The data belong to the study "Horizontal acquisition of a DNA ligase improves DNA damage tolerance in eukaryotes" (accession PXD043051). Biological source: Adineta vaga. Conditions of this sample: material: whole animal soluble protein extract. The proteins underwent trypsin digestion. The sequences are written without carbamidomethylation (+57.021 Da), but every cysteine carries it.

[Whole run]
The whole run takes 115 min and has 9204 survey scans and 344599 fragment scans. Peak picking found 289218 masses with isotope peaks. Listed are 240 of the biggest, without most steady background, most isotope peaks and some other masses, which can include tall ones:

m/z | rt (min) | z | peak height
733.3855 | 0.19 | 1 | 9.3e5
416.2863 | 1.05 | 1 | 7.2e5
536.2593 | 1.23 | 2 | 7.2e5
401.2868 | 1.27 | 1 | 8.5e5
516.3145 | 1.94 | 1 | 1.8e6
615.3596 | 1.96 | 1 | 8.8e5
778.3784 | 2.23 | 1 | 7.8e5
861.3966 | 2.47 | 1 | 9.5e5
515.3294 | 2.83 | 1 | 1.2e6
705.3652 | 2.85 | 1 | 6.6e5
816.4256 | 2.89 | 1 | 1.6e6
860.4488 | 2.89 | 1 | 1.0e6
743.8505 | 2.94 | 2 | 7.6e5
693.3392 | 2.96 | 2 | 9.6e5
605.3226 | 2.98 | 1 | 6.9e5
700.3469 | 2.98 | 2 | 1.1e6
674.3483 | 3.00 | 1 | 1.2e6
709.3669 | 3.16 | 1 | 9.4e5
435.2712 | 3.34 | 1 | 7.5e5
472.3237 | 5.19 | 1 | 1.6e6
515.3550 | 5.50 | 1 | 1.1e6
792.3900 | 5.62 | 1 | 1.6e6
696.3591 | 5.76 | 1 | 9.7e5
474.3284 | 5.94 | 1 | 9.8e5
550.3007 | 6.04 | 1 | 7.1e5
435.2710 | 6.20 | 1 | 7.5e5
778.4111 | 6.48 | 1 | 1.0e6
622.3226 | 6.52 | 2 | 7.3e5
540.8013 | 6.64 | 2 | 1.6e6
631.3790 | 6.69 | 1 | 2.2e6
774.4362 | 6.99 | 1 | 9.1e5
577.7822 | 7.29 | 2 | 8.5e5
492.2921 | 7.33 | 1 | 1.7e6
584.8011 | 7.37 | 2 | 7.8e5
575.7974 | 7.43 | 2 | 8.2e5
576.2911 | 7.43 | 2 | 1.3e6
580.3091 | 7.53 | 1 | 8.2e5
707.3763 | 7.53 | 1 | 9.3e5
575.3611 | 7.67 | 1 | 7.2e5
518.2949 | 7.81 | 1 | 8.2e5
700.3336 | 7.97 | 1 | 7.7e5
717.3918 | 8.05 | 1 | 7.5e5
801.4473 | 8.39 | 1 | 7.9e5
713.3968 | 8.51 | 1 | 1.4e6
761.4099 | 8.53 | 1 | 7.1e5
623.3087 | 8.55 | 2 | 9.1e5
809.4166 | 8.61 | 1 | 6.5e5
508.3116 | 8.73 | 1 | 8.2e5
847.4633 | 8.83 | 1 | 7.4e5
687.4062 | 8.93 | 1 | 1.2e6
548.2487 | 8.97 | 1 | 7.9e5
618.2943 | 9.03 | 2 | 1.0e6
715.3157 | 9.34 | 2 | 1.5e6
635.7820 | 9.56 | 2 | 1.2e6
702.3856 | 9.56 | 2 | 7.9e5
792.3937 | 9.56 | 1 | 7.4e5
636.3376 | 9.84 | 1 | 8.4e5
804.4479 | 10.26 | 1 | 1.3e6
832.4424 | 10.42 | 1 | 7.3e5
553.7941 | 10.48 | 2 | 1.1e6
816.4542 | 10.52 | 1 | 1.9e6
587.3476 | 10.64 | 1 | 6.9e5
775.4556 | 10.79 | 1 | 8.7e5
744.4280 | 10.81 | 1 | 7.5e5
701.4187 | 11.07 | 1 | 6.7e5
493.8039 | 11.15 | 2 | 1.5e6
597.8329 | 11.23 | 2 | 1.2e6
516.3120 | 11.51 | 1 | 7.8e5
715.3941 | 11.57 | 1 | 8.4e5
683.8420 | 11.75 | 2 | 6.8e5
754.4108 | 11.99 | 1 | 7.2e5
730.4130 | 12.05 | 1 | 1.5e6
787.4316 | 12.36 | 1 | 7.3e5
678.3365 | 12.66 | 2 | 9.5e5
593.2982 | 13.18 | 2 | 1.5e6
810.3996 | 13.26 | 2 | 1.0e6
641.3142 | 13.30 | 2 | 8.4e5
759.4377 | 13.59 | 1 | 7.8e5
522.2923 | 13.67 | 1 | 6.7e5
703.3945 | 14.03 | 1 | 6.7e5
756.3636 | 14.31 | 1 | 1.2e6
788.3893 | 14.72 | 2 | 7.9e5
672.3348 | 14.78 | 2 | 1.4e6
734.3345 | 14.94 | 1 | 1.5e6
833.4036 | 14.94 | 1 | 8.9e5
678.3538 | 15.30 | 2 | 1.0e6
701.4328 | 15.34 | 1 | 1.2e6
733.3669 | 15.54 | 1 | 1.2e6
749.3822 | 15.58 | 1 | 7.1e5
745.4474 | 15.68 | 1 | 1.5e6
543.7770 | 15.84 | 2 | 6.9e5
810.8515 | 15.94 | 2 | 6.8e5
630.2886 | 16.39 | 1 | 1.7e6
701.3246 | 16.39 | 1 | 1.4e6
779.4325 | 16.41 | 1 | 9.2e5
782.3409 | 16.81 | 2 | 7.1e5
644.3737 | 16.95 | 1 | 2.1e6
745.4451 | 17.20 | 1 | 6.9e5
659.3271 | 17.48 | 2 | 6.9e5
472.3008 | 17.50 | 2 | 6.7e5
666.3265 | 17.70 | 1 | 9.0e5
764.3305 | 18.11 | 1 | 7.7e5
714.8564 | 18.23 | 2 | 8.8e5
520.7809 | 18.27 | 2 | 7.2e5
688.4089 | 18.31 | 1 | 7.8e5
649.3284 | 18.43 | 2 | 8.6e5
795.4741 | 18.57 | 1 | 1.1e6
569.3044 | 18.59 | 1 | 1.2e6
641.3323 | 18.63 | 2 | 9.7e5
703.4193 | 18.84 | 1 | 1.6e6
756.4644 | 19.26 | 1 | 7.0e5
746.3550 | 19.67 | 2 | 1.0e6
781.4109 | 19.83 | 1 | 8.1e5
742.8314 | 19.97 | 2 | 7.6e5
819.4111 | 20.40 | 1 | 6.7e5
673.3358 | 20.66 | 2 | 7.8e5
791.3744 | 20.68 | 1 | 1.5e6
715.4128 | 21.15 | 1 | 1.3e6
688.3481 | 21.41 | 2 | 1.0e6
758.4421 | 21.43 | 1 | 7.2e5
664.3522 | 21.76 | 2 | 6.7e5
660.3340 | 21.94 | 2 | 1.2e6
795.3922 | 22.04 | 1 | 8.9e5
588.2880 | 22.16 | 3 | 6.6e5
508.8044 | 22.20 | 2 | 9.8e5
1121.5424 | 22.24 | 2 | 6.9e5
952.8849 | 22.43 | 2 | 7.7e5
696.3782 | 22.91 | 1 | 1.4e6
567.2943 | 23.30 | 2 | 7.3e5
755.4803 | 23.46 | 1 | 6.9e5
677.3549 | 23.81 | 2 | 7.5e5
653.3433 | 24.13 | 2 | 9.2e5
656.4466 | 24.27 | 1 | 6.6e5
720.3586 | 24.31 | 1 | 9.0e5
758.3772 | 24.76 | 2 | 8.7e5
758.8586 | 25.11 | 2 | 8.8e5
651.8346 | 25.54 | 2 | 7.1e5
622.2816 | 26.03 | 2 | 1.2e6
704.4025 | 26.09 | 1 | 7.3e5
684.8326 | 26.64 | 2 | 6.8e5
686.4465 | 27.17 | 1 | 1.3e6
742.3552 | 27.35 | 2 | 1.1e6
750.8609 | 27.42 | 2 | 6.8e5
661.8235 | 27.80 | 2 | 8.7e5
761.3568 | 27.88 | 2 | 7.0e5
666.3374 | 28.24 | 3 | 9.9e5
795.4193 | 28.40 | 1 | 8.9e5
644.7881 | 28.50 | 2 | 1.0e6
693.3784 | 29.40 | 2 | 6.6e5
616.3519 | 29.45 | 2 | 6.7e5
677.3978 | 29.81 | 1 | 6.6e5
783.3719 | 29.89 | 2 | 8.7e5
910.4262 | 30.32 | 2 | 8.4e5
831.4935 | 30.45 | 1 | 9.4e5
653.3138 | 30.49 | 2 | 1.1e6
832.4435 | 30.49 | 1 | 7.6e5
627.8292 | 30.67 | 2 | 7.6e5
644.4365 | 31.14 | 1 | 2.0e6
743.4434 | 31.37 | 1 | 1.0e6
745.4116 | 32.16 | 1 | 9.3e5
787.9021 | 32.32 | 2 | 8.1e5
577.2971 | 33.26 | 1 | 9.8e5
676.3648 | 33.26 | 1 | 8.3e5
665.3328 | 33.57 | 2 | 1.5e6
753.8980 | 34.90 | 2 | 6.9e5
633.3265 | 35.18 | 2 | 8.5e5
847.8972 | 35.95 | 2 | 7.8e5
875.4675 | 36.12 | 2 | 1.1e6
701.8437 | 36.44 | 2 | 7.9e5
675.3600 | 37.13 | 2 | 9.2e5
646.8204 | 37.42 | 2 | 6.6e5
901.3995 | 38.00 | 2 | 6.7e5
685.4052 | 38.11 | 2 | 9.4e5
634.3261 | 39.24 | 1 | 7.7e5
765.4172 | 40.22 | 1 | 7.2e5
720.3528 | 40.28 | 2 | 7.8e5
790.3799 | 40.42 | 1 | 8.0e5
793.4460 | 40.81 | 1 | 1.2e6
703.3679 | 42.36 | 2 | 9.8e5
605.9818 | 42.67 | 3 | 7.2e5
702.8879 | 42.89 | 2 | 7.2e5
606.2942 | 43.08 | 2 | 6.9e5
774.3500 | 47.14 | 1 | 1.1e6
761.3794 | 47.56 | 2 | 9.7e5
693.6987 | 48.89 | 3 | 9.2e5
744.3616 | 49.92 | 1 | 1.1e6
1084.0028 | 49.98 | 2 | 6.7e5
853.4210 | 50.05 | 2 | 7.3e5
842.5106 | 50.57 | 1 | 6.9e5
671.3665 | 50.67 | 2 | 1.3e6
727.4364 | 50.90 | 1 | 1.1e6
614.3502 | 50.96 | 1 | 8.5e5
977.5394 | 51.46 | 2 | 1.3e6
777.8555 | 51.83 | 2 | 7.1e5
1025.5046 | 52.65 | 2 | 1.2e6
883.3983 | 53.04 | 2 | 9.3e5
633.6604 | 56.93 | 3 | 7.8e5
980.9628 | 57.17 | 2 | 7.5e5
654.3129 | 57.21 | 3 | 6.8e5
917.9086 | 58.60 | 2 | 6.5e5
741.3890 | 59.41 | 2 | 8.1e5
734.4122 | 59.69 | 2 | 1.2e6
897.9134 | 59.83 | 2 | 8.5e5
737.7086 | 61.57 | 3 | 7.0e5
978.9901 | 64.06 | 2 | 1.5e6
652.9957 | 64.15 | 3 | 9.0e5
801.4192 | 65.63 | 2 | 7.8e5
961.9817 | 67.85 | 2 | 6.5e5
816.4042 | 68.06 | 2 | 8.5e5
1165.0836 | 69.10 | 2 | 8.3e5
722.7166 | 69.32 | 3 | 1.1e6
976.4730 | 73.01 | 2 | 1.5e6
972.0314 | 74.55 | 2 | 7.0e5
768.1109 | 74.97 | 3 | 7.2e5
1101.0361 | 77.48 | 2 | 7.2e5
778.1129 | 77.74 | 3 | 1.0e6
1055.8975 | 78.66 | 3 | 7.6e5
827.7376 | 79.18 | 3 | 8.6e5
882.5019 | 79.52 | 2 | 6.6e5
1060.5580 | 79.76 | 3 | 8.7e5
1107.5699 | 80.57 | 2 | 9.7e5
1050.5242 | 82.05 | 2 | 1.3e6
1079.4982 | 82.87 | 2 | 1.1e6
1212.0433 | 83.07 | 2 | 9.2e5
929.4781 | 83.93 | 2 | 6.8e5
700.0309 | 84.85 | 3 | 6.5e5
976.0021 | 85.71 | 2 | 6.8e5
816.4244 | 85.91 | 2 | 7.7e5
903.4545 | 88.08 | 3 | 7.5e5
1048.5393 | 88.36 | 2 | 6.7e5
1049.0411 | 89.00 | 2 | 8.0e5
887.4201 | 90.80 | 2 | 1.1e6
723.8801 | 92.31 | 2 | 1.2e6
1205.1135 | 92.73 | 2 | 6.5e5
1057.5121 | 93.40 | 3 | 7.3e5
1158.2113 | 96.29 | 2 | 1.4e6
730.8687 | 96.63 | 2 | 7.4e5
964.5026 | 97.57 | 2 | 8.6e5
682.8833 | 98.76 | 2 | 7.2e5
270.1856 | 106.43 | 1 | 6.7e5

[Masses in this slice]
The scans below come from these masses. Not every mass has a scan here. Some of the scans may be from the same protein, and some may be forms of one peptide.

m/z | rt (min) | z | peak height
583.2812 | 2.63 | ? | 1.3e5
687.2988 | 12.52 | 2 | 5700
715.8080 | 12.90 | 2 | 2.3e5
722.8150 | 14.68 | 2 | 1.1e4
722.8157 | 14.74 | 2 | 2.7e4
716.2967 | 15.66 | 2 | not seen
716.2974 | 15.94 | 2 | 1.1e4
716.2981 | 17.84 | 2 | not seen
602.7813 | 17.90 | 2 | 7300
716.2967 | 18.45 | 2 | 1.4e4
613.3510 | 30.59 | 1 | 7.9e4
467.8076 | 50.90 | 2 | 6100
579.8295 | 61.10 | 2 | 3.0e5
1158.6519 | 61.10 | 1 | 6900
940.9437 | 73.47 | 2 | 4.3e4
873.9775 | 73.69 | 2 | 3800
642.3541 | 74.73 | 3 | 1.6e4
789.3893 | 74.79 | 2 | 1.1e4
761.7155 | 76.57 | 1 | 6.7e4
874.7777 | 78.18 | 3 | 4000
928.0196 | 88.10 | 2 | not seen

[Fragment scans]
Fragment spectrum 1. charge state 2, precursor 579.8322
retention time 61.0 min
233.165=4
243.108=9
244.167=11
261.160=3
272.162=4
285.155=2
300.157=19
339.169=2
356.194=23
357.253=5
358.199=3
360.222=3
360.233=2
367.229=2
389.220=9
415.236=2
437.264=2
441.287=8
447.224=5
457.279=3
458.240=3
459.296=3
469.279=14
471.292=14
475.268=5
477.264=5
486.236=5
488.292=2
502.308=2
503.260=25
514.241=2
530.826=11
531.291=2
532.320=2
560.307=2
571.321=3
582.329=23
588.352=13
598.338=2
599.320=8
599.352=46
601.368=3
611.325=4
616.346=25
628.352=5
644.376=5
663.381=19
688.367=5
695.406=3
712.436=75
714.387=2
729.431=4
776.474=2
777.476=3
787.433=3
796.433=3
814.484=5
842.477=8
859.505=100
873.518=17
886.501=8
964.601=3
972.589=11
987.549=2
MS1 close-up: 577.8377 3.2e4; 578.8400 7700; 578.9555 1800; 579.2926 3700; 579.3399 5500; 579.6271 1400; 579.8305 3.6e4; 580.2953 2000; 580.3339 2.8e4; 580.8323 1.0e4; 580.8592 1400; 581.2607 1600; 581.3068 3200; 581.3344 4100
Fragment matches: 244.167 y2; 357.253 y3; 471.292 y4; 599.352 y5; 712.436 y6; 859.505 y7; 972.589 y8; 300.157 b3; 447.224 b4; 560.307 b5; 688.367 b6; 582.329 y5-NH3; 695.406 y6-NH3; 842.477 y7-NH3; 272.162 a3; 571.321 parent-NH3²⁺; 233.165 internal-IF-CO; 243.108 internal-QN; 261.160 internal-IF; 356.194 internal-IQN; 389.220 internal-FIQ; 469.279 internal-IQNL; 503.260 internal-FIQN
Leading candidate: DAIFIQNLPK
Estimated confidence: 0.99
Protein: RRM domain-containing protein (EDS130_LOCUS11083, A0A814BFQ1, Adineta ricciae)

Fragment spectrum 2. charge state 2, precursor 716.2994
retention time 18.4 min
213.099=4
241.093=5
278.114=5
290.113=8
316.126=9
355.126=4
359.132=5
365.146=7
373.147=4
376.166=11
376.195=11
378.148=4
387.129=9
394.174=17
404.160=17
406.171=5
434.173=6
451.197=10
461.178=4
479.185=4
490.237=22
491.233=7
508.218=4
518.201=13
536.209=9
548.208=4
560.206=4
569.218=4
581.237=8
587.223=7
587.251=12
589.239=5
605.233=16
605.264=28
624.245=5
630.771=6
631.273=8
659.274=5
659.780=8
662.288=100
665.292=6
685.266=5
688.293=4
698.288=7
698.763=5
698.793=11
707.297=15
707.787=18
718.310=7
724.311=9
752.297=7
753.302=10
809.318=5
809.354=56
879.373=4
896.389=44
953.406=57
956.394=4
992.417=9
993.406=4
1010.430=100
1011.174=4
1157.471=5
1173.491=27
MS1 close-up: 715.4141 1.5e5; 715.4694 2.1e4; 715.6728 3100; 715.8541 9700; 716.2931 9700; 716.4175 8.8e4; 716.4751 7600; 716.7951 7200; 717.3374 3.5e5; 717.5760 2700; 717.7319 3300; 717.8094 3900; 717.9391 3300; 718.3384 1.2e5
Fragment matches: 376.195 y3; 490.237 y4; 605.264 y5; 662.288 y6; 809.354 y7; 896.389 y8; 953.406 y9; 1010.430 y10; 1173.491 y11; 587.251 y11²⁺; 630.771 y12²⁺; 659.274 y13²⁺; 479.185 b6; 536.209 b7; 992.417 y10-H2O; 993.406 y10-NH3; 241.093 b4-H2O; 404.160 b5-H2O; 461.178 b6-H2O; 518.201 b7-H2O; 605.233 b8-H2O; 752.297 b9-H2O; 809.318 b10-H2O; 451.197 a6; 508.218 a7; 707.297 parent-H2O²⁺; 707.787 parent-NH3²⁺; 278.114 internal-YGG; 316.126 internal-NNS; 365.146 internal-GGSY; 631.273 y12²⁺+i; 659.780 y13²⁺+i
Leading candidate: GGGSYGGSFGN(deam)NNSR
Estimated confidence: 0.95
Protein: RRM domain-containing protein (EDS130_LOCUS11083, A0A814BFQ1, Adineta ricciae)

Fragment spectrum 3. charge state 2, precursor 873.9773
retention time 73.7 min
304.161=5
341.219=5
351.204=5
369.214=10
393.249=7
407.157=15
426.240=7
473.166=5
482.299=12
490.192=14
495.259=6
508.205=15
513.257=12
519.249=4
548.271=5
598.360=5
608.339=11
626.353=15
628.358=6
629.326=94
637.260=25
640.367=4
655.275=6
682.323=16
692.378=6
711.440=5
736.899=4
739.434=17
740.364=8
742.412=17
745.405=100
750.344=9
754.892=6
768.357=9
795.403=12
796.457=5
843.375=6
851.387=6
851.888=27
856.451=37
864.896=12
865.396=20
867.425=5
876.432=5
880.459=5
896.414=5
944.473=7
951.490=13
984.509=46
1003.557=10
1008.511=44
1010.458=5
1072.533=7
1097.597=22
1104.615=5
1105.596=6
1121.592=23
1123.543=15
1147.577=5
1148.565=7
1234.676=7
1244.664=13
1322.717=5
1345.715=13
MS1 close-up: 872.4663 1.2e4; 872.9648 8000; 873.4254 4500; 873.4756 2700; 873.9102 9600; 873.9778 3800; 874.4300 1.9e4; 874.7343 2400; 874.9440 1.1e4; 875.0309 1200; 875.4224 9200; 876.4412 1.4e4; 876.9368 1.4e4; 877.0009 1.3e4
Fragment matches: none made
Leading candidate: no reliable match

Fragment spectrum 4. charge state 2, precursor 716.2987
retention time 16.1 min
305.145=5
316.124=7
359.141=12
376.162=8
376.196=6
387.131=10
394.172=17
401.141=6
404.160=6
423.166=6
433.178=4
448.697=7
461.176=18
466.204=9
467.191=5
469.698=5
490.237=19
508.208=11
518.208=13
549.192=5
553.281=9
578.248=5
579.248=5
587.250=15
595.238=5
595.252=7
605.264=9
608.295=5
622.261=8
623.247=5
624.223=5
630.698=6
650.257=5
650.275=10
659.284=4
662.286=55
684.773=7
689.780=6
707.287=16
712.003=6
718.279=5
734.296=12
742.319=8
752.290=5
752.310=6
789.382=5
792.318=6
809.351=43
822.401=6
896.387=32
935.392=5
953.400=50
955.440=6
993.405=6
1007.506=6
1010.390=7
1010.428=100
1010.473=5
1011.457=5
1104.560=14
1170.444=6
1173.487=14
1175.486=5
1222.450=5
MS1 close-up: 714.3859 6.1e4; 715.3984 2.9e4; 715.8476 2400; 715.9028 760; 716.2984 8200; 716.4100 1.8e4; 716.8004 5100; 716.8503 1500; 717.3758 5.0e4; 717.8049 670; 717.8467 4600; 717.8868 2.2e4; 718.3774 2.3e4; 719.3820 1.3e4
Same precursor as scan 2, but 2 min earlier. The peaks in common include scan 2's y5, y6, y7, y8, y9, y10, y11 and y11²⁺.
Fragment matches: 376.196 y3; 490.237 y4; 605.264 y5; 662.286 y6; 809.351 y7; 896.387 y8; 448.697 y8²⁺; 953.400 y9; 1010.428 y10; 1173.487 y11; 587.250 y11²⁺; 623.247 b8; 1170.444 b13; 935.392 y9-H2O; 993.405 y10-NH3; 578.248 y11-H2O²⁺; 650.275 y13-H2O²⁺; 404.160 b5-H2O; 461.176 b6-H2O; 707.287 parent-H2O²⁺; 316.124 internal-NNS; 401.141 internal-GN(deam)NN
Leading candidate: GGGSYGGSFGN(deam)NNSR
Estimated confidence: 0.95
Protein: RRM domain-containing protein (EDS130_LOCUS11083, A0A814BFQ1, Adineta ricciae)

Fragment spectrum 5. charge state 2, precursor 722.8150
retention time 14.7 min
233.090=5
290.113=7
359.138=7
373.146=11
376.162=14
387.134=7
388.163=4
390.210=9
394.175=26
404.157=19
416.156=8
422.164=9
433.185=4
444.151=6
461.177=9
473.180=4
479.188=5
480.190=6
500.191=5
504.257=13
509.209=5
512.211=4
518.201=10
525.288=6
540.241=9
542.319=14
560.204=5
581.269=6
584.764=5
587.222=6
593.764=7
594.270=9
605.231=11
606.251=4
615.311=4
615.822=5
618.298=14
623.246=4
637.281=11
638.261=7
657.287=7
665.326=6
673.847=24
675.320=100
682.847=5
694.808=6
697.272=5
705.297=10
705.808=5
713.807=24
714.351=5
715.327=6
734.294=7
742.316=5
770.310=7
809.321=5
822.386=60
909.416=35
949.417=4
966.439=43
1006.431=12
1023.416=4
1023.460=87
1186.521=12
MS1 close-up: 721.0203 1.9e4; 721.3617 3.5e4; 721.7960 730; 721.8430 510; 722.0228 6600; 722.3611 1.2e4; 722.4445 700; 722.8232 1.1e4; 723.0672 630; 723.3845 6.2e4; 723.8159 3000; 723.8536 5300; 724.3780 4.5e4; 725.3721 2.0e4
Relative to scan 2, the neutral mass is about 13.03 Da heavier. The peaks in common include scan 2's b6. Moved by the same mass: that scan's y5 to 618.298, y6 to 675.320, y7 to 822.386, y8 to 909.416, y9 to 966.439.
Fragment matches: 390.210 y3; 504.257 y4; 618.298 y5; 675.320 y6; 822.386 y7; 909.416 y8; 966.439 y9; 1023.460 y10; 1186.521 y11; 593.764 y11²⁺; 637.281 y12²⁺; 422.164 b5; 479.188 b6; 623.246 b8; 770.310 b9; 949.417 y9-NH3; 1006.431 y10-NH3; 584.764 y11-H2O²⁺; 404.157 b5-H2O; 461.177 b6-H2O; 518.201 b7-H2O; 605.231 b8-H2O; 809.321 b10-H2O; 394.175 a5; 742.316 a9; 713.807 parent-H2O²⁺; 433.185 internal-FGNN; 594.270 y11²⁺+i
Leading candidate: GGGSYGGSFGNNNSR(me)
Estimated confidence: 0.85
Protein: RRM domain-containing protein (EDS130_LOCUS11083, A0A814BFQ1, Adineta ricciae)

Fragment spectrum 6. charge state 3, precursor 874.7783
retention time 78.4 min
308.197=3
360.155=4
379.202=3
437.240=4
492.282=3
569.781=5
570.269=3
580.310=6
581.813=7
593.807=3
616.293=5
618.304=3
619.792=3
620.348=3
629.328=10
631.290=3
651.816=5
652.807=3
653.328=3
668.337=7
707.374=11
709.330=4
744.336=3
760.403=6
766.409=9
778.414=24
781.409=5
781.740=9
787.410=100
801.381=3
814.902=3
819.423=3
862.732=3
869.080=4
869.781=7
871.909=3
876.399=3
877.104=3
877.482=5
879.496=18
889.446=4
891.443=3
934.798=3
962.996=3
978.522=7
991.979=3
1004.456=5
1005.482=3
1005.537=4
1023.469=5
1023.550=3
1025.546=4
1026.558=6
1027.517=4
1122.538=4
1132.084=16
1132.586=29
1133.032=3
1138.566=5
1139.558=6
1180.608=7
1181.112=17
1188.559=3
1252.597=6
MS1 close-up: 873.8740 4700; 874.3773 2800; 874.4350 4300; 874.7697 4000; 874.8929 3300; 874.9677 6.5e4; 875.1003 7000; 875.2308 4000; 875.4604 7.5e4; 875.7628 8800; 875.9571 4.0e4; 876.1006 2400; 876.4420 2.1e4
Fragment matches: 1025.546 y8; 581.813 y9²⁺; 1132.084 y19²⁺; 1180.608 y20²⁺; 787.410 y20³⁺; 360.155 b3; 1132.586 y19²⁺+i; 1181.112 y20²⁺+i
Leading candidate: DFPPIENTNLYGVHPFHINIER
Estimated confidence: 0.60
Protein: P-type domain-containing protein (XAT740_LOCUS31801, A0A815HZB2, Adineta ricciae), if the peptide is right

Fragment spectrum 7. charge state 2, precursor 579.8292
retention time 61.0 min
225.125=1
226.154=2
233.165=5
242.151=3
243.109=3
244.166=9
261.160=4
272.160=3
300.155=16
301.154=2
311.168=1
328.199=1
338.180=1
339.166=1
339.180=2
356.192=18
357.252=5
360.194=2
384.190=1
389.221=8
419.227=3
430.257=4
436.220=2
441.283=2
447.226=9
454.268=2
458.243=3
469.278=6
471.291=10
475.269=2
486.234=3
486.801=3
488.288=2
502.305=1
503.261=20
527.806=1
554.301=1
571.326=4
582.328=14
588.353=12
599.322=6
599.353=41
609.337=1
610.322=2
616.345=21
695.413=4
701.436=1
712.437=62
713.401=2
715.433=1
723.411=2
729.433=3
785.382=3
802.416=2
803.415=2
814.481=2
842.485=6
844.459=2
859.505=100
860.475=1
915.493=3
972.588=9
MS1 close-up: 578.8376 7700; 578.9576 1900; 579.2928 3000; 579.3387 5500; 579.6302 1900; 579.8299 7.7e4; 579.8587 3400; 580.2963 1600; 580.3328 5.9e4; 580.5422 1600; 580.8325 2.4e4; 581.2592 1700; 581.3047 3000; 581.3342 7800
The same precursor as scan 1 and at about the same time. The peaks in common include scan 1's b4, y2, y3, y4, y5, y6, y7 and y8.
Fragment matches: 244.166 y2; 357.252 y3; 471.291 y4; 599.353 y5; 712.437 y6; 859.505 y7; 430.257 y7²⁺; 972.588 y8; 486.801 y8²⁺; 300.155 b3; 447.226 b4; 802.416 b7; 915.493 b8; 226.154 y2-H2O; 454.268 y4-NH3; 582.328 y5-NH3; 695.413 y6-NH3; 842.485 y7-NH3; 785.382 b7-NH3; 272.160 a3; 419.227 a4; 571.326 parent-NH3²⁺; 233.165 internal-IF-CO; 242.151 internal-IQ; 243.109 internal-QN; 261.160 internal-IF; 356.192 internal-IQN; 389.221 internal-FIQ; 469.278 internal-IQNL; 502.305 internal-IFIQ; 503.261 internal-FIQN
Leading candidate: DAIFIQNLPK
Estimated confidence: 0.99
Protein: RRM domain-containing protein (EDS130_LOCUS11083, A0A814BFQ1, Adineta ricciae)

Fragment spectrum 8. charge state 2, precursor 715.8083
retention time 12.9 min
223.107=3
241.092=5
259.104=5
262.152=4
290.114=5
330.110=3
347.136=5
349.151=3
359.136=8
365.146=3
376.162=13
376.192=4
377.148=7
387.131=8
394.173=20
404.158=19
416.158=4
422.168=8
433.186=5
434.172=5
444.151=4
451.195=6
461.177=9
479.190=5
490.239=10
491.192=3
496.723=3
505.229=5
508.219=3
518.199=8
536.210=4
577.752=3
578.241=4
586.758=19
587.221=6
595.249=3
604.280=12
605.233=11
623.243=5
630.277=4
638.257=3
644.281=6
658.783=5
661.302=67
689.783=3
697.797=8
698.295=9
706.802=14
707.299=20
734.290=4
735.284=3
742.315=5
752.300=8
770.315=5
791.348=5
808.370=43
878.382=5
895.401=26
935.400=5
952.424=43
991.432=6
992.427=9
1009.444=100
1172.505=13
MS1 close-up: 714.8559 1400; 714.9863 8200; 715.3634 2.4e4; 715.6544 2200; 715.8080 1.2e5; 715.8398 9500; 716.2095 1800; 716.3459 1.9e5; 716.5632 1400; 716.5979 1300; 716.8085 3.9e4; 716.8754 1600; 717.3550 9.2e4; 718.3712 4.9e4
Against scan 4, the neutral mass is about 0.98 Da lighter. The peaks in common include that scan's b8, y3 and y4. Moved by the same mass: that scan's y5 to 604.280, y6 to 661.302, y7 to 808.370, y8 to 895.401, y9 to 952.424.
Fragment matches: 262.152 y2; 376.192 y3; 490.239 y4; 604.280 y5; 661.302 y6; 808.370 y7; 895.401 y8; 952.424 y9; 1009.444 y10; 505.229 y10²⁺; 1172.505 y11; 586.758 y11²⁺; 630.277 y12²⁺; 658.783 y13²⁺; 259.104 b4; 422.168 b5; 479.190 b6; 536.210 b7; 623.243 b8; 770.315 b9; 644.281 y6-NH3; 791.348 y7-NH3; 878.382 y8-NH3; 935.400 y9-NH3; 991.432 y10-H2O; 992.427 y10-NH3; 577.752 y11-H2O²⁺; 578.241 y11-NH3²⁺; 241.092 b4-H2O; 404.158 b5-H2O; 461.177 b6-H2O; 518.199 b7-H2O; 605.233 b8-H2O; 752.300 b9-H2O; 394.173 a5; 451.195 a6; 508.219 a7; 595.249 a8; 742.315 a9; 706.802 parent-H2O²⁺; 707.299 parent-NH3²⁺; 349.151 internal-GGSF; 365.146 internal-GGSY; 433.186 internal-FGNN
Leading candidate: GGGSYGGSFGNNNSR
Estimated confidence: 0.99
Protein: RRM domain-containing protein (EDS130_LOCUS11083, A0A814BFQ1, Adineta ricciae)

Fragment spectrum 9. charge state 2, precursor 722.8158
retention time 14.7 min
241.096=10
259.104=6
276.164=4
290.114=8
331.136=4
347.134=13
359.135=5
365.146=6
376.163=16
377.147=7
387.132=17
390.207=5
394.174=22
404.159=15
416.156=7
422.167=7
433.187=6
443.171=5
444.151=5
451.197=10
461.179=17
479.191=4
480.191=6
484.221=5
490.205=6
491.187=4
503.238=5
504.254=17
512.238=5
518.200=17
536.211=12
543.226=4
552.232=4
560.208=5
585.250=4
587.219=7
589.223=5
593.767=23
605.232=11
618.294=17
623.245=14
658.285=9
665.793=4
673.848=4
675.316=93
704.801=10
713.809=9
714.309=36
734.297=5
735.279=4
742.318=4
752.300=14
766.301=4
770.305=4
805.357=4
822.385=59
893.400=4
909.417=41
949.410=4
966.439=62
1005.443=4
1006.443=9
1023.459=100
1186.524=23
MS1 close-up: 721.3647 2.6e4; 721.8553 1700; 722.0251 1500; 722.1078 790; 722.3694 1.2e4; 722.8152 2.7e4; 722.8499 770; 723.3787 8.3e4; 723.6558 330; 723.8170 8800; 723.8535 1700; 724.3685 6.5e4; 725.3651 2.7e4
The same precursor as scan 5 and at about the same time. The peaks in common include scan 5's y5, y6, y7, y8, y9, y10, y11 and y11²⁺.
Fragment matches: 276.164 y2; 390.207 y3; 504.254 y4; 618.294 y5; 675.316 y6; 822.385 y7; 909.417 y8; 966.439 y9; 1023.459 y10; 512.238 y10²⁺; 1186.524 y11; 593.767 y11²⁺; 665.793 y13²⁺; 259.104 b4; 422.167 b5; 479.191 b6; 536.211 b7; 623.245 b8; 770.305 b9; 658.285 y6-NH3; 805.357 y7-NH3; 949.410 y9-NH3; 1005.443 y10-H2O; 1006.443 y10-NH3; 585.250 y11-NH3²⁺; 241.096 b4-H2O; 404.159 b5-H2O; 461.179 b6-H2O; 518.200 b7-H2O; 605.232 b8-H2O; 752.300 b9-H2O; 394.174 a5; 451.197 a6; 742.318 a9; 713.809 parent-H2O²⁺; 365.146 internal-GGSY
Leading candidate: GGGSYGGSFGNNNSR(me)
Estimated confidence: 0.85
Protein: RRM domain-containing protein (EDS130_LOCUS11083, A0A814BFQ1, Adineta ricciae)

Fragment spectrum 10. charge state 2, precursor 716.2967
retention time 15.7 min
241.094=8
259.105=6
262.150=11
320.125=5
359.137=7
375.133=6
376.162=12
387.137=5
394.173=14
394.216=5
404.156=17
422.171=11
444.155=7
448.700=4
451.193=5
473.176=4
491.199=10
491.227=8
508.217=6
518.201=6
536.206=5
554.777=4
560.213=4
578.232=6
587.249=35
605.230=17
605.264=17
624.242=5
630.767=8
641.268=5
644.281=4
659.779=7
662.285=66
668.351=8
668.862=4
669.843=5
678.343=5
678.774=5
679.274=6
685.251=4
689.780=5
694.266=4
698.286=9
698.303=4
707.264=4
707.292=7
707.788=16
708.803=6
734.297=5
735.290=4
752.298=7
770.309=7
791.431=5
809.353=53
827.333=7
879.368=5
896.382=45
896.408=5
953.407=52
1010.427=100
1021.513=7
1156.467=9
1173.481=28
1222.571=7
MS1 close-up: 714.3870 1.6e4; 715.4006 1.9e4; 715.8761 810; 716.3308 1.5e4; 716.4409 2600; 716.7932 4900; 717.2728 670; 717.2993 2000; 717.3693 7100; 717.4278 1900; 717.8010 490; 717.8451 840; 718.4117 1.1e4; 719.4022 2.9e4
The same precursor as scan 4 and at about the same time. A modification may sit on another residue here, which would move the fragments between the two sites. Shared peaks include scan 4's y6, y7, y8, y8²⁺, y9, y10, y11 and y11²⁺.
Fragment matches: 262.150 y2; 491.227 y4; 605.264 y5; 662.285 y6; 809.353 y7; 896.382 y8; 448.700 y8²⁺; 953.407 y9; 1010.427 y10; 1173.481 y11; 587.249 y11²⁺; 630.767 y12²⁺; 259.105 b4; 422.171 b5; 536.206 b7; 770.309 b9; 827.333 b10; 644.281 y6-H2O; 879.368 y8-NH3; 1156.467 y11-NH3; 678.774 y14-H2O²⁺; 679.274 y14-NH3²⁺; 241.094 b4-H2O; 404.156 b5-H2O; 518.201 b7-H2O; 605.230 b8-H2O; 752.298 b9-H2O; 394.173 a5; 508.217 a7; 707.292 parent-H2O²⁺; 707.788 parent-NH3²⁺
Leading candidate: GGGSYGGSFGNNN(deam)SR
Estimated confidence: 0.60
Other contenders: GGGSYGGSFGNN(deam)NSR (0.30); GGGSYGGSFGN(deam)NNSR (0.05)
Protein: RRM domain-containing protein (EDS130_LOCUS11083, A0A814BFQ1, Adineta ricciae)

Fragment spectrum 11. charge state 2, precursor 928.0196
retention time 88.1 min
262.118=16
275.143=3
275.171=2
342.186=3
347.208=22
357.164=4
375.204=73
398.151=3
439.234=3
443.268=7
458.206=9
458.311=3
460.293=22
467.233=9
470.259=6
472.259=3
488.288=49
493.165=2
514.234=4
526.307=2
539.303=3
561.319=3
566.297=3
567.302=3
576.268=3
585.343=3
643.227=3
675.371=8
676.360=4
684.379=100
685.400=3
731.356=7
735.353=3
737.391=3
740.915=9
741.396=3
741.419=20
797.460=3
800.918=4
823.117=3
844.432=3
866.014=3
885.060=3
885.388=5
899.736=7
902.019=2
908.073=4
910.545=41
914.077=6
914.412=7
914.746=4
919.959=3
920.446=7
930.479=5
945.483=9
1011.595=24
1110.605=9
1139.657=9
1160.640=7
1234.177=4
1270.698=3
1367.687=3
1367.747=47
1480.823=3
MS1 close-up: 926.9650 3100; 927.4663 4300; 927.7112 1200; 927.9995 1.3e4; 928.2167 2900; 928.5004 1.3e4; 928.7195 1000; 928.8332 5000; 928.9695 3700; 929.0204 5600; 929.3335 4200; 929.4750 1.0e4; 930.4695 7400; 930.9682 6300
Fragment matches: 458.311 y4; 910.545 y9; 1011.595 y10; 1139.657 y11; 1270.698 y12; 1367.747 y13; 684.379 y13²⁺; 1480.823 y14; 740.915 y14²⁺; 797.460 y15²⁺; 262.118 b3; 375.204 b4; 488.288 b5; 585.343 b6; 844.432 b8; 945.483 b9; 561.319 y11-H2O²⁺; 675.371 y13-H2O²⁺; 347.208 a4; 460.293 a5; 342.186 internal-LPM; 458.206 internal-PMQT
Leading candidate: GGFILPMQTPGANLILGR
Estimated confidence: 0.45
Other contenders: GGFIIPMQTPGANLILGR (0.45)
Protein: P-type domain-containing protein (XAT740_LOCUS31801, A0A815HZB2, Adineta ricciae)

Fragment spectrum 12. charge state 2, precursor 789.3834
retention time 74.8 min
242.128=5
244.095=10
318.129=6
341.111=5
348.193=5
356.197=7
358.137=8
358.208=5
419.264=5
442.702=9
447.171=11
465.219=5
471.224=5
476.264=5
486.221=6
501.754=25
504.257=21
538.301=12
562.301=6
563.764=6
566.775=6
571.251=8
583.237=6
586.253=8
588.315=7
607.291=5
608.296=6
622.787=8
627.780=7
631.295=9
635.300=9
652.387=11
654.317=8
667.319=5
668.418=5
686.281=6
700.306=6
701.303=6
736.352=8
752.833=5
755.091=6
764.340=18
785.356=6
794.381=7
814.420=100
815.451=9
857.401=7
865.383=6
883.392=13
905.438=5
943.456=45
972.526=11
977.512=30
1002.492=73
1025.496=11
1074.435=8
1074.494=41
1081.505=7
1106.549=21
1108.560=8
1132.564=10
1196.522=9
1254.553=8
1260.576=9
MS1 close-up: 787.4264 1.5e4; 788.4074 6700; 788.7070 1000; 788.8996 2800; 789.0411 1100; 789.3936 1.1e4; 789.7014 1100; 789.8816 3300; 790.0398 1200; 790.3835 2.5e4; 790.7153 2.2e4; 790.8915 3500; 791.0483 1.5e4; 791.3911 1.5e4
Fragment matches: 358.208 y3; 588.315 y5; 814.420 y7; 943.456 y8; 1074.494 y9; 1260.576 y10; 504.257 b4; 635.300 b5; 764.340 b6; 476.264 a4; 736.352 a6; 447.171 internal-WME; 571.251 internal-PEMVN
Leading candidate: FGIWMEPEMVNPK
Estimated confidence: 0.99
Protein: alpha-galactosidase (EDS130_LOCUS20179, A0A814PDV5, Adineta ricciae)

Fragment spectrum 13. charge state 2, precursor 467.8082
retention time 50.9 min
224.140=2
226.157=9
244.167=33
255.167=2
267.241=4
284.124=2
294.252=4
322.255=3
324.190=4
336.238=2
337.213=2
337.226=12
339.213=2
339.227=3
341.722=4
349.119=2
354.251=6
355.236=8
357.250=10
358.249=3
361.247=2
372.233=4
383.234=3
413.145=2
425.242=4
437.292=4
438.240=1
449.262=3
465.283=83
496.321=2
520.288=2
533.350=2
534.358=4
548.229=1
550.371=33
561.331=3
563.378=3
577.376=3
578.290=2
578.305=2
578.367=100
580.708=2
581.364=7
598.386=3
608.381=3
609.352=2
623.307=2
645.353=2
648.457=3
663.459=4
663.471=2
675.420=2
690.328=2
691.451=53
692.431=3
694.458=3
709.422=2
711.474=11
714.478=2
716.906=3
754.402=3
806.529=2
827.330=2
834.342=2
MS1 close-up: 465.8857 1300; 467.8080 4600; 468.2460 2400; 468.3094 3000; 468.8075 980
Fragment matches: none made
Leading candidate: unassigned

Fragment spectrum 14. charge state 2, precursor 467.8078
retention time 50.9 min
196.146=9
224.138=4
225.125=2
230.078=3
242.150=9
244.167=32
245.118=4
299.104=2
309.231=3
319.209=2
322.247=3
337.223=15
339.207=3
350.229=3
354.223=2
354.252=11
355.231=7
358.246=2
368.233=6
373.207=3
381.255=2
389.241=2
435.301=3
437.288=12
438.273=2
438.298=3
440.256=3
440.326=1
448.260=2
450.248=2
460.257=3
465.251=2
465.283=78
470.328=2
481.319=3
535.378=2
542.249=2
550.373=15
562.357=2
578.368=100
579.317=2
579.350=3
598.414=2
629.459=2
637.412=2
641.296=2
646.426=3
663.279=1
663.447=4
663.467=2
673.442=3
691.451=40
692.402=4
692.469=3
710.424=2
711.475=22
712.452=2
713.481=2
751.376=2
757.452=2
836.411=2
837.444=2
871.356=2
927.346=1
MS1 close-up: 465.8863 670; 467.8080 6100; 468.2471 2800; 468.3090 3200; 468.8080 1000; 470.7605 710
Fragment matches: 244.167 y2; 481.319 b4; 578.368 b5; 691.451 b6; 673.442 b6-H2O; 337.223 b6-H2O²⁺; 663.467 a6
Leading candidate: KVRPPLPK
Estimated confidence: 0.30
Protein: MULE transposase domain-containing protein (EDS130_LOCUS40928, A0A815R6B5, Adineta ricciae), if the peptide is right

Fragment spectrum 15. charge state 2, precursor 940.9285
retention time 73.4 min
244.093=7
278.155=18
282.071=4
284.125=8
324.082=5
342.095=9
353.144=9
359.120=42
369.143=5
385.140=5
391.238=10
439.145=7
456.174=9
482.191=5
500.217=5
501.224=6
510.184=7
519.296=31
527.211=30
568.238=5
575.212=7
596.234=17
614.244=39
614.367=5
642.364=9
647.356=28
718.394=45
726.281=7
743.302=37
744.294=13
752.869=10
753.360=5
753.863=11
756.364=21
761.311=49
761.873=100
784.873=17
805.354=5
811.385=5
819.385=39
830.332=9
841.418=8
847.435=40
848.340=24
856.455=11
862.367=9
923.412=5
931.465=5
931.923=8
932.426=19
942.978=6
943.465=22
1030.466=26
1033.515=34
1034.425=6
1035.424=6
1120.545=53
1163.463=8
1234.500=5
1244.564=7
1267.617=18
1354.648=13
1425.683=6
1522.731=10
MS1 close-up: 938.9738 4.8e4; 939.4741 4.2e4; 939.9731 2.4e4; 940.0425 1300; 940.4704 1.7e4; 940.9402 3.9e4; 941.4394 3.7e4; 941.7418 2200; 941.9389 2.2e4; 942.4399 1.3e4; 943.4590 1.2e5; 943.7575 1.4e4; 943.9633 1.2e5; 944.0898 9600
Fragment matches: 278.155 y2; 391.238 y3; 519.296 y4; 647.356 y5; 718.394 y6; 847.435 y7; 1033.515 y8; 1120.545 y9; 1267.617 y10; 1354.648 y11; 1425.683 y12; 1522.731 y13; 761.873 y13²⁺; 819.385 y14²⁺; 244.093 b2; 359.120 b3; 456.174 b4; 527.211 b5; 614.244 b6; 761.311 b7; 848.340 b8; 1034.425 b9; 1163.463 b10; 1234.500 b11; 752.869 y13-H2O²⁺; 753.360 y13-NH3²⁺; 342.095 b3-NH3; 439.145 b4-NH3; 510.184 b5-NH3; 596.234 b6-H2O; 743.302 b7-H2O; 830.332 b8-H2O; 931.923 parent-H2O²⁺; 284.125 internal-DPA; 1035.424 b9+i
Leading candidate: DQDPASFSWEAQQIMK
Estimated confidence: 0.99
Protein: P-type domain-containing protein (XAT740_LOCUS31801, A0A815HZB2, Adineta ricciae)

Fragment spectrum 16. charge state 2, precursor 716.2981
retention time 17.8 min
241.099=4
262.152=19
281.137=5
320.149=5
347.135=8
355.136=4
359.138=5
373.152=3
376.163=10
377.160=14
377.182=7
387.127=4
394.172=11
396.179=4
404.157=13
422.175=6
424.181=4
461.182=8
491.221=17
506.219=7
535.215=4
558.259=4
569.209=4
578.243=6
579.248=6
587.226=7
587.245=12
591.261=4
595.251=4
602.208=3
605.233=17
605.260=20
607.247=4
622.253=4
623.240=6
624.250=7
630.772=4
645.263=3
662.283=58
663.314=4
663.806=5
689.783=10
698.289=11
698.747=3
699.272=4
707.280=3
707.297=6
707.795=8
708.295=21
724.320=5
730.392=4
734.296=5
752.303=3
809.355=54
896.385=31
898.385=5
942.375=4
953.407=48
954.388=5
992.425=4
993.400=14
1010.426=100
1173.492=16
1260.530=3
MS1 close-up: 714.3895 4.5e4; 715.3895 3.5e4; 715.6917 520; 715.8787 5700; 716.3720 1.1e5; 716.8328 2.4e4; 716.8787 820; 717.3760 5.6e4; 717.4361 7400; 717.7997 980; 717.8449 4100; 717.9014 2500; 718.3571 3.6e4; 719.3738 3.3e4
Same precursor as scan 4, but 2 min later. A modification may sit on another residue here, which would move the fragments between the two sites. The peaks in common include that scan's y5, y6, y7, y8, y9, y10, y11 and y11²⁺.
Fragment matches: 262.152 y2; 377.182 y3; 491.221 y4; 605.260 y5; 662.283 y6; 809.355 y7; 896.385 y8; 953.407 y9; 1010.426 y10; 1173.492 y11; 587.245 y11²⁺; 1260.530 y12; 630.772 y12²⁺; 422.175 b5; 623.240 b8; 645.263 y6-NH3; 396.179 y7-H2O²⁺; 992.425 y10-H2O; 993.400 y10-NH3; 578.243 y11-H2O²⁺; 622.253 y12-NH3²⁺; 404.157 b5-H2O; 461.182 b6-H2O; 605.233 b8-H2O; 752.303 b9-H2O; 394.172 a5; 595.251 a8; 707.297 parent-H2O²⁺; 707.795 parent-NH3²⁺
Leading candidate: GGGSYGGSFGNNN(deam)SR
Estimated confidence: 0.95
Protein: RRM domain-containing protein (EDS130_LOCUS11083, A0A814BFQ1, Adineta ricciae)

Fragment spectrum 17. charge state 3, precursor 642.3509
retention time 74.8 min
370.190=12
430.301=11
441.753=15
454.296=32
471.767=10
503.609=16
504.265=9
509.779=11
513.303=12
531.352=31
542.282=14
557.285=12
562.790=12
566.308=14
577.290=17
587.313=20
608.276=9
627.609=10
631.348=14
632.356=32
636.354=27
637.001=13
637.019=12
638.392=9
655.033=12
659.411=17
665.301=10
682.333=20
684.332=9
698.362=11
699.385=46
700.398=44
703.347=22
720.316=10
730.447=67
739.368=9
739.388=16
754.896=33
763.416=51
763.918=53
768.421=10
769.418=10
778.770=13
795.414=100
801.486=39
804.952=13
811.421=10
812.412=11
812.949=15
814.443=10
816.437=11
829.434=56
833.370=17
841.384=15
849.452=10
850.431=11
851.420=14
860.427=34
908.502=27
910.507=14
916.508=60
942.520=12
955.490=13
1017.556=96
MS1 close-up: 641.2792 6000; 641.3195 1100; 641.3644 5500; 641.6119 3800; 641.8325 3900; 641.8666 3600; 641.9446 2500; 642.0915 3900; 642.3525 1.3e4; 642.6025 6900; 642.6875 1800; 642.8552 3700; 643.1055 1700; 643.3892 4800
Fragment matches: 430.301 y4; 531.352 y5; 659.411 y6; 730.447 y7; 801.486 y8; 916.508 y9; 1017.556 y10; 632.356 b6; 795.414 b7; 908.502 b8; 562.790 b10²⁺; 849.452 y16-NH3²⁺; 739.368 b14-H2O²⁺; 636.354 parent-H2O³⁺; 682.333 internal-PHGINY
Leading candidate: LPHGINYLTDAAQTLGIK
Estimated confidence: 0.99
Protein: alpha-galactosidase (EDS130_LOCUS20179, A0A814PDV5, Adineta ricciae)

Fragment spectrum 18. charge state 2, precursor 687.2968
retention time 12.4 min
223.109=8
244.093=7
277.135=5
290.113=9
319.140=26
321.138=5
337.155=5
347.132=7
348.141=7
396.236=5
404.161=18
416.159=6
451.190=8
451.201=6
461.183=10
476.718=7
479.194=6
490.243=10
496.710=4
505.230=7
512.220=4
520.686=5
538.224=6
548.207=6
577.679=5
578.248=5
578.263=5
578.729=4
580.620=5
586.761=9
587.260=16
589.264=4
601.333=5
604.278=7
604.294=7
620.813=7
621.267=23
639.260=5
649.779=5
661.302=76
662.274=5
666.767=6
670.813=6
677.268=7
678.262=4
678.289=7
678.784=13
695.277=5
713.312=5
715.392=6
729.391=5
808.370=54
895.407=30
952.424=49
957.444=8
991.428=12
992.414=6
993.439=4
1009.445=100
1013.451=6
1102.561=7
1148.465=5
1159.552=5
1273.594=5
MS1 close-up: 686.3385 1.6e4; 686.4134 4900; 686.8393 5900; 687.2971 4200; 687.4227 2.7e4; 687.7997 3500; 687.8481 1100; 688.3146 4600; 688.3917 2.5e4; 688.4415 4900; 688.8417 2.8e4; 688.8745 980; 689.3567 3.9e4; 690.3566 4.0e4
Relative to scan 8, this peptide measures about 57.02 Da lighter. Shared peaks include scan 8's y5, y6, y7, y8, y9, y10, y10²⁺ and y11²⁺. Moved by the same mass: scan 8's b7 to 479.194 (b6 here).
Fragment matches: 490.243 y4; 604.278 y5; 661.302 y6; 808.370 y7; 895.407 y8; 952.424 y9; 476.718 y9²⁺; 1009.445 y10; 505.230 y10²⁺; 586.761 y11²⁺; 479.194 b6; 587.260 y5-NH3; 991.428 y10-H2O; 992.414 y10-NH3; 496.710 y10-NH3²⁺; 578.248 y11-NH3²⁺; 621.267 y12-H2O²⁺; 649.779 y13-H2O²⁺; 347.132 b4-H2O; 404.161 b5-H2O; 461.183 b6-H2O; 548.207 b7-H2O; 695.277 b8-H2O; 678.289 parent-H2O²⁺; 678.784 parent-NH3²⁺; 319.140 internal-FGN
Leading candidate: GGSYGGSFGNNNSR
Estimated confidence: 0.99
Protein: RRM domain-containing protein (EDS130_LOCUS11083, A0A814BFQ1, Adineta ricciae)

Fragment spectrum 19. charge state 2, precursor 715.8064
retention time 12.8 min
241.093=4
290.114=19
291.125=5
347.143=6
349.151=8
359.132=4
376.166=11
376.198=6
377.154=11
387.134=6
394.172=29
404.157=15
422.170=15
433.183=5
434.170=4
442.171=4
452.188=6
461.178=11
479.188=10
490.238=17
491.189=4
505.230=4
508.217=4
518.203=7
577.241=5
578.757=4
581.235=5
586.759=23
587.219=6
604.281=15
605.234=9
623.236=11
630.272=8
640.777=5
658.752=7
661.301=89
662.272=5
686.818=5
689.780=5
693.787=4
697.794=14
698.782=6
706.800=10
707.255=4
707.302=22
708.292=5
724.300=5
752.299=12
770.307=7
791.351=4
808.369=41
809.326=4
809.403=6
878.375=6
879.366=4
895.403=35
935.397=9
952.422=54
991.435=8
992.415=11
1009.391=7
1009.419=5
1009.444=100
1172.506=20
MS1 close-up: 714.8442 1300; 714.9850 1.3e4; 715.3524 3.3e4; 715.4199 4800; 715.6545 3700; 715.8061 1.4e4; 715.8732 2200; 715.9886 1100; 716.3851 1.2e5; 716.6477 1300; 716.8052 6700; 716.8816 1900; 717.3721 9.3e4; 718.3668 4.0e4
The same precursor as scan 8 and at about the same time. The peaks in common include that scan's y7, y8, y9, y10, y10²⁺, y11, y11²⁺ and y12²⁺.
Fragment matches: 376.198 y3; 490.238 y4; 604.281 y5; 661.301 y6; 808.369 y7; 895.403 y8; 952.422 y9; 1009.444 y10; 505.230 y10²⁺; 1172.506 y11; 586.759 y11²⁺; 630.272 y12²⁺; 422.170 b5; 479.188 b6; 623.236 b8; 770.307 b9; 791.351 y7-NH3; 878.375 y8-NH3; 935.397 y9-NH3; 991.435 y10-H2O; 992.415 y10-NH3; 241.093 b4-H2O; 404.157 b5-H2O; 461.178 b6-H2O; 518.203 b7-H2O; 605.234 b8-H2O; 752.299 b9-H2O; 809.326 b10-H2O; 394.172 a5; 706.800 parent-H2O²⁺; 707.302 parent-NH3²⁺; 349.151 internal-GGSF; 433.183 internal-FGNN
Leading candidate: GGGSYGGSFGNNNSR
Estimated confidence: 0.99
Protein: RRM domain-containing protein (EDS130_LOCUS11083, A0A814BFQ1, Adineta ricciae)

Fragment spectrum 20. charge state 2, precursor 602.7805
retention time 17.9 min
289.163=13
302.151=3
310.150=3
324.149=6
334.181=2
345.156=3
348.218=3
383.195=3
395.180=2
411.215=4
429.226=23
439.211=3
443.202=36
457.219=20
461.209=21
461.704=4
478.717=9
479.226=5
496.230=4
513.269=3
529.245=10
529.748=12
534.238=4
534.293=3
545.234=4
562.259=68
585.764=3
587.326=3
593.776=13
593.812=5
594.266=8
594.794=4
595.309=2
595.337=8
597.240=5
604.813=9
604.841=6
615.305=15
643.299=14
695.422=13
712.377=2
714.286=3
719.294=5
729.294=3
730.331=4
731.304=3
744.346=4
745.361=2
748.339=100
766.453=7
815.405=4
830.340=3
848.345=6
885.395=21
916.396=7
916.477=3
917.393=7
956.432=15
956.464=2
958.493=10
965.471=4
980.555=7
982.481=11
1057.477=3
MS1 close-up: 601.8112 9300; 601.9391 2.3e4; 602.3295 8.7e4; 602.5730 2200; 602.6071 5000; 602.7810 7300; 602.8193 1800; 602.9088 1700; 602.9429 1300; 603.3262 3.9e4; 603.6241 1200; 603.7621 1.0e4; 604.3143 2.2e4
Fragment matches: 289.163 y2; 461.209 y4; 562.259 y5; 748.339 y6; 885.395 y7; 443.202 y7²⁺; 956.432 y8; 478.717 y8²⁺; 1057.477 y9; 529.245 y9²⁺; 457.219 b4; 643.299 b5; 744.346 b6; 916.396 b8; 545.234 y5-NH3; 730.331 y6-H2O; 731.304 y6-NH3; 302.151 b3-H2O; 439.211 b4-H2O; 429.226 a4; 615.305 a5; 593.776 parent-H2O²⁺; 594.266 parent-NH3²⁺; 310.150 internal-TAH; 345.156 internal-WTG; 395.180 internal-AHW; 496.230 internal-TAHW; 529.748 y9²⁺+i; 917.393 b8+i
Leading candidate: FTAHWTGDNR
Estimated confidence: 0.99
Protein: P-type domain-containing protein (XAT740_LOCUS31801, A0A815HZB2, Adineta ricciae)

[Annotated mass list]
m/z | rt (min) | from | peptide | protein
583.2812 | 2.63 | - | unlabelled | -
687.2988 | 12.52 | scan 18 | GGSYGGSFGNNNSR | RRM domain-containing protein (A0A814BFQ1)
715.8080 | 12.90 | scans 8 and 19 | GGGSYGGSFGNNNSR | RRM domain-containing protein (A0A814BFQ1)
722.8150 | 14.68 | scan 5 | GGGSYGGSFGNNNSR(me) | RRM domain-containing protein (A0A814BFQ1)
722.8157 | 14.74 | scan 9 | GGGSYGGSFGNNNSR(me) | RRM domain-containing protein (A0A814BFQ1)
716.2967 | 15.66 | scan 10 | GGGSYGGSFGNNN(deam)SR (site uncertain) | RRM domain-containing protein (A0A814BFQ1)
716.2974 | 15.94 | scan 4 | GGGSYGGSFGN(deam)NNSR | RRM domain-containing protein (A0A814BFQ1)
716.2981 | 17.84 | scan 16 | GGGSYGGSFGNNN(deam)SR | RRM domain-containing protein (A0A814BFQ1)
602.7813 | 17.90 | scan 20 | FTAHWTGDNR | P-type domain-containing protein (A0A815HZB2)
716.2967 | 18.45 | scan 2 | GGGSYGGSFGN(deam)NNSR | RRM domain-containing protein (A0A814BFQ1)
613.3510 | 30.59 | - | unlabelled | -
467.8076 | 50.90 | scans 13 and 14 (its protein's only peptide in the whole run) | KVRPPLPK (only a guess) | MULE transposase domain-containing protein (A0A815R6B5), if the peptide is right (rests on one peptide)
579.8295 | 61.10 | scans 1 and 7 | DAIFIQNLPK | RRM domain-containing protein (A0A814BFQ1)
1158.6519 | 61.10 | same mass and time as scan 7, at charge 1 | DAIFIQNLPK | RRM domain-containing protein (A0A814BFQ1)
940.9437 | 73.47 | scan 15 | DQDPASFSWEAQQIMK | P-type domain-containing protein (A0A815HZB2)
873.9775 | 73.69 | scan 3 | unlabelled | -
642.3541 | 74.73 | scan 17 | LPHGINYLTDAAQTLGIK | alpha-galactosidase (A0A814PDV5)
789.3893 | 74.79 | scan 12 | FGIWMEPEMVNPK | alpha-galactosidase (A0A814PDV5)
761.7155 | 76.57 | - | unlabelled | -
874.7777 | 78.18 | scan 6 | DFPPIENTNLYGVHPFHINIER (uncertain) | P-type domain-containing protein (A0A815HZB2), if the peptide is right
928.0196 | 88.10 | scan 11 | GGFILPMQTPGANLILGR (I or L uncertain) | P-type domain-containing protein (A0A815HZB2)

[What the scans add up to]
- Scans 1, 2, 4, 5, 7, 8, 9, 10, 16, 18 and 19: 3 peptides of RRM domain-containing protein (EDS130_LOCUS11083, A0A814BFQ1, Adineta ricciae). These scans cover residues 44-58 and 80-89 of its 273 residues.
- Scans 11, 15 and 20: 3 peptides of P-type domain-containing protein (XAT740_LOCUS31801, A0A815HZB2, Adineta ricciae). These scans cover residues 1458-1467, 1530-1545 and 1652-1669 of its 2691 residues. Scan 6 may belong here too.
- Scans 12 and 17: 2 peptides of alpha-galactosidase (EDS130_LOCUS20179, A0A814PDV5, Adineta ricciae). These scans cover residues 397-427 of its 771 residues.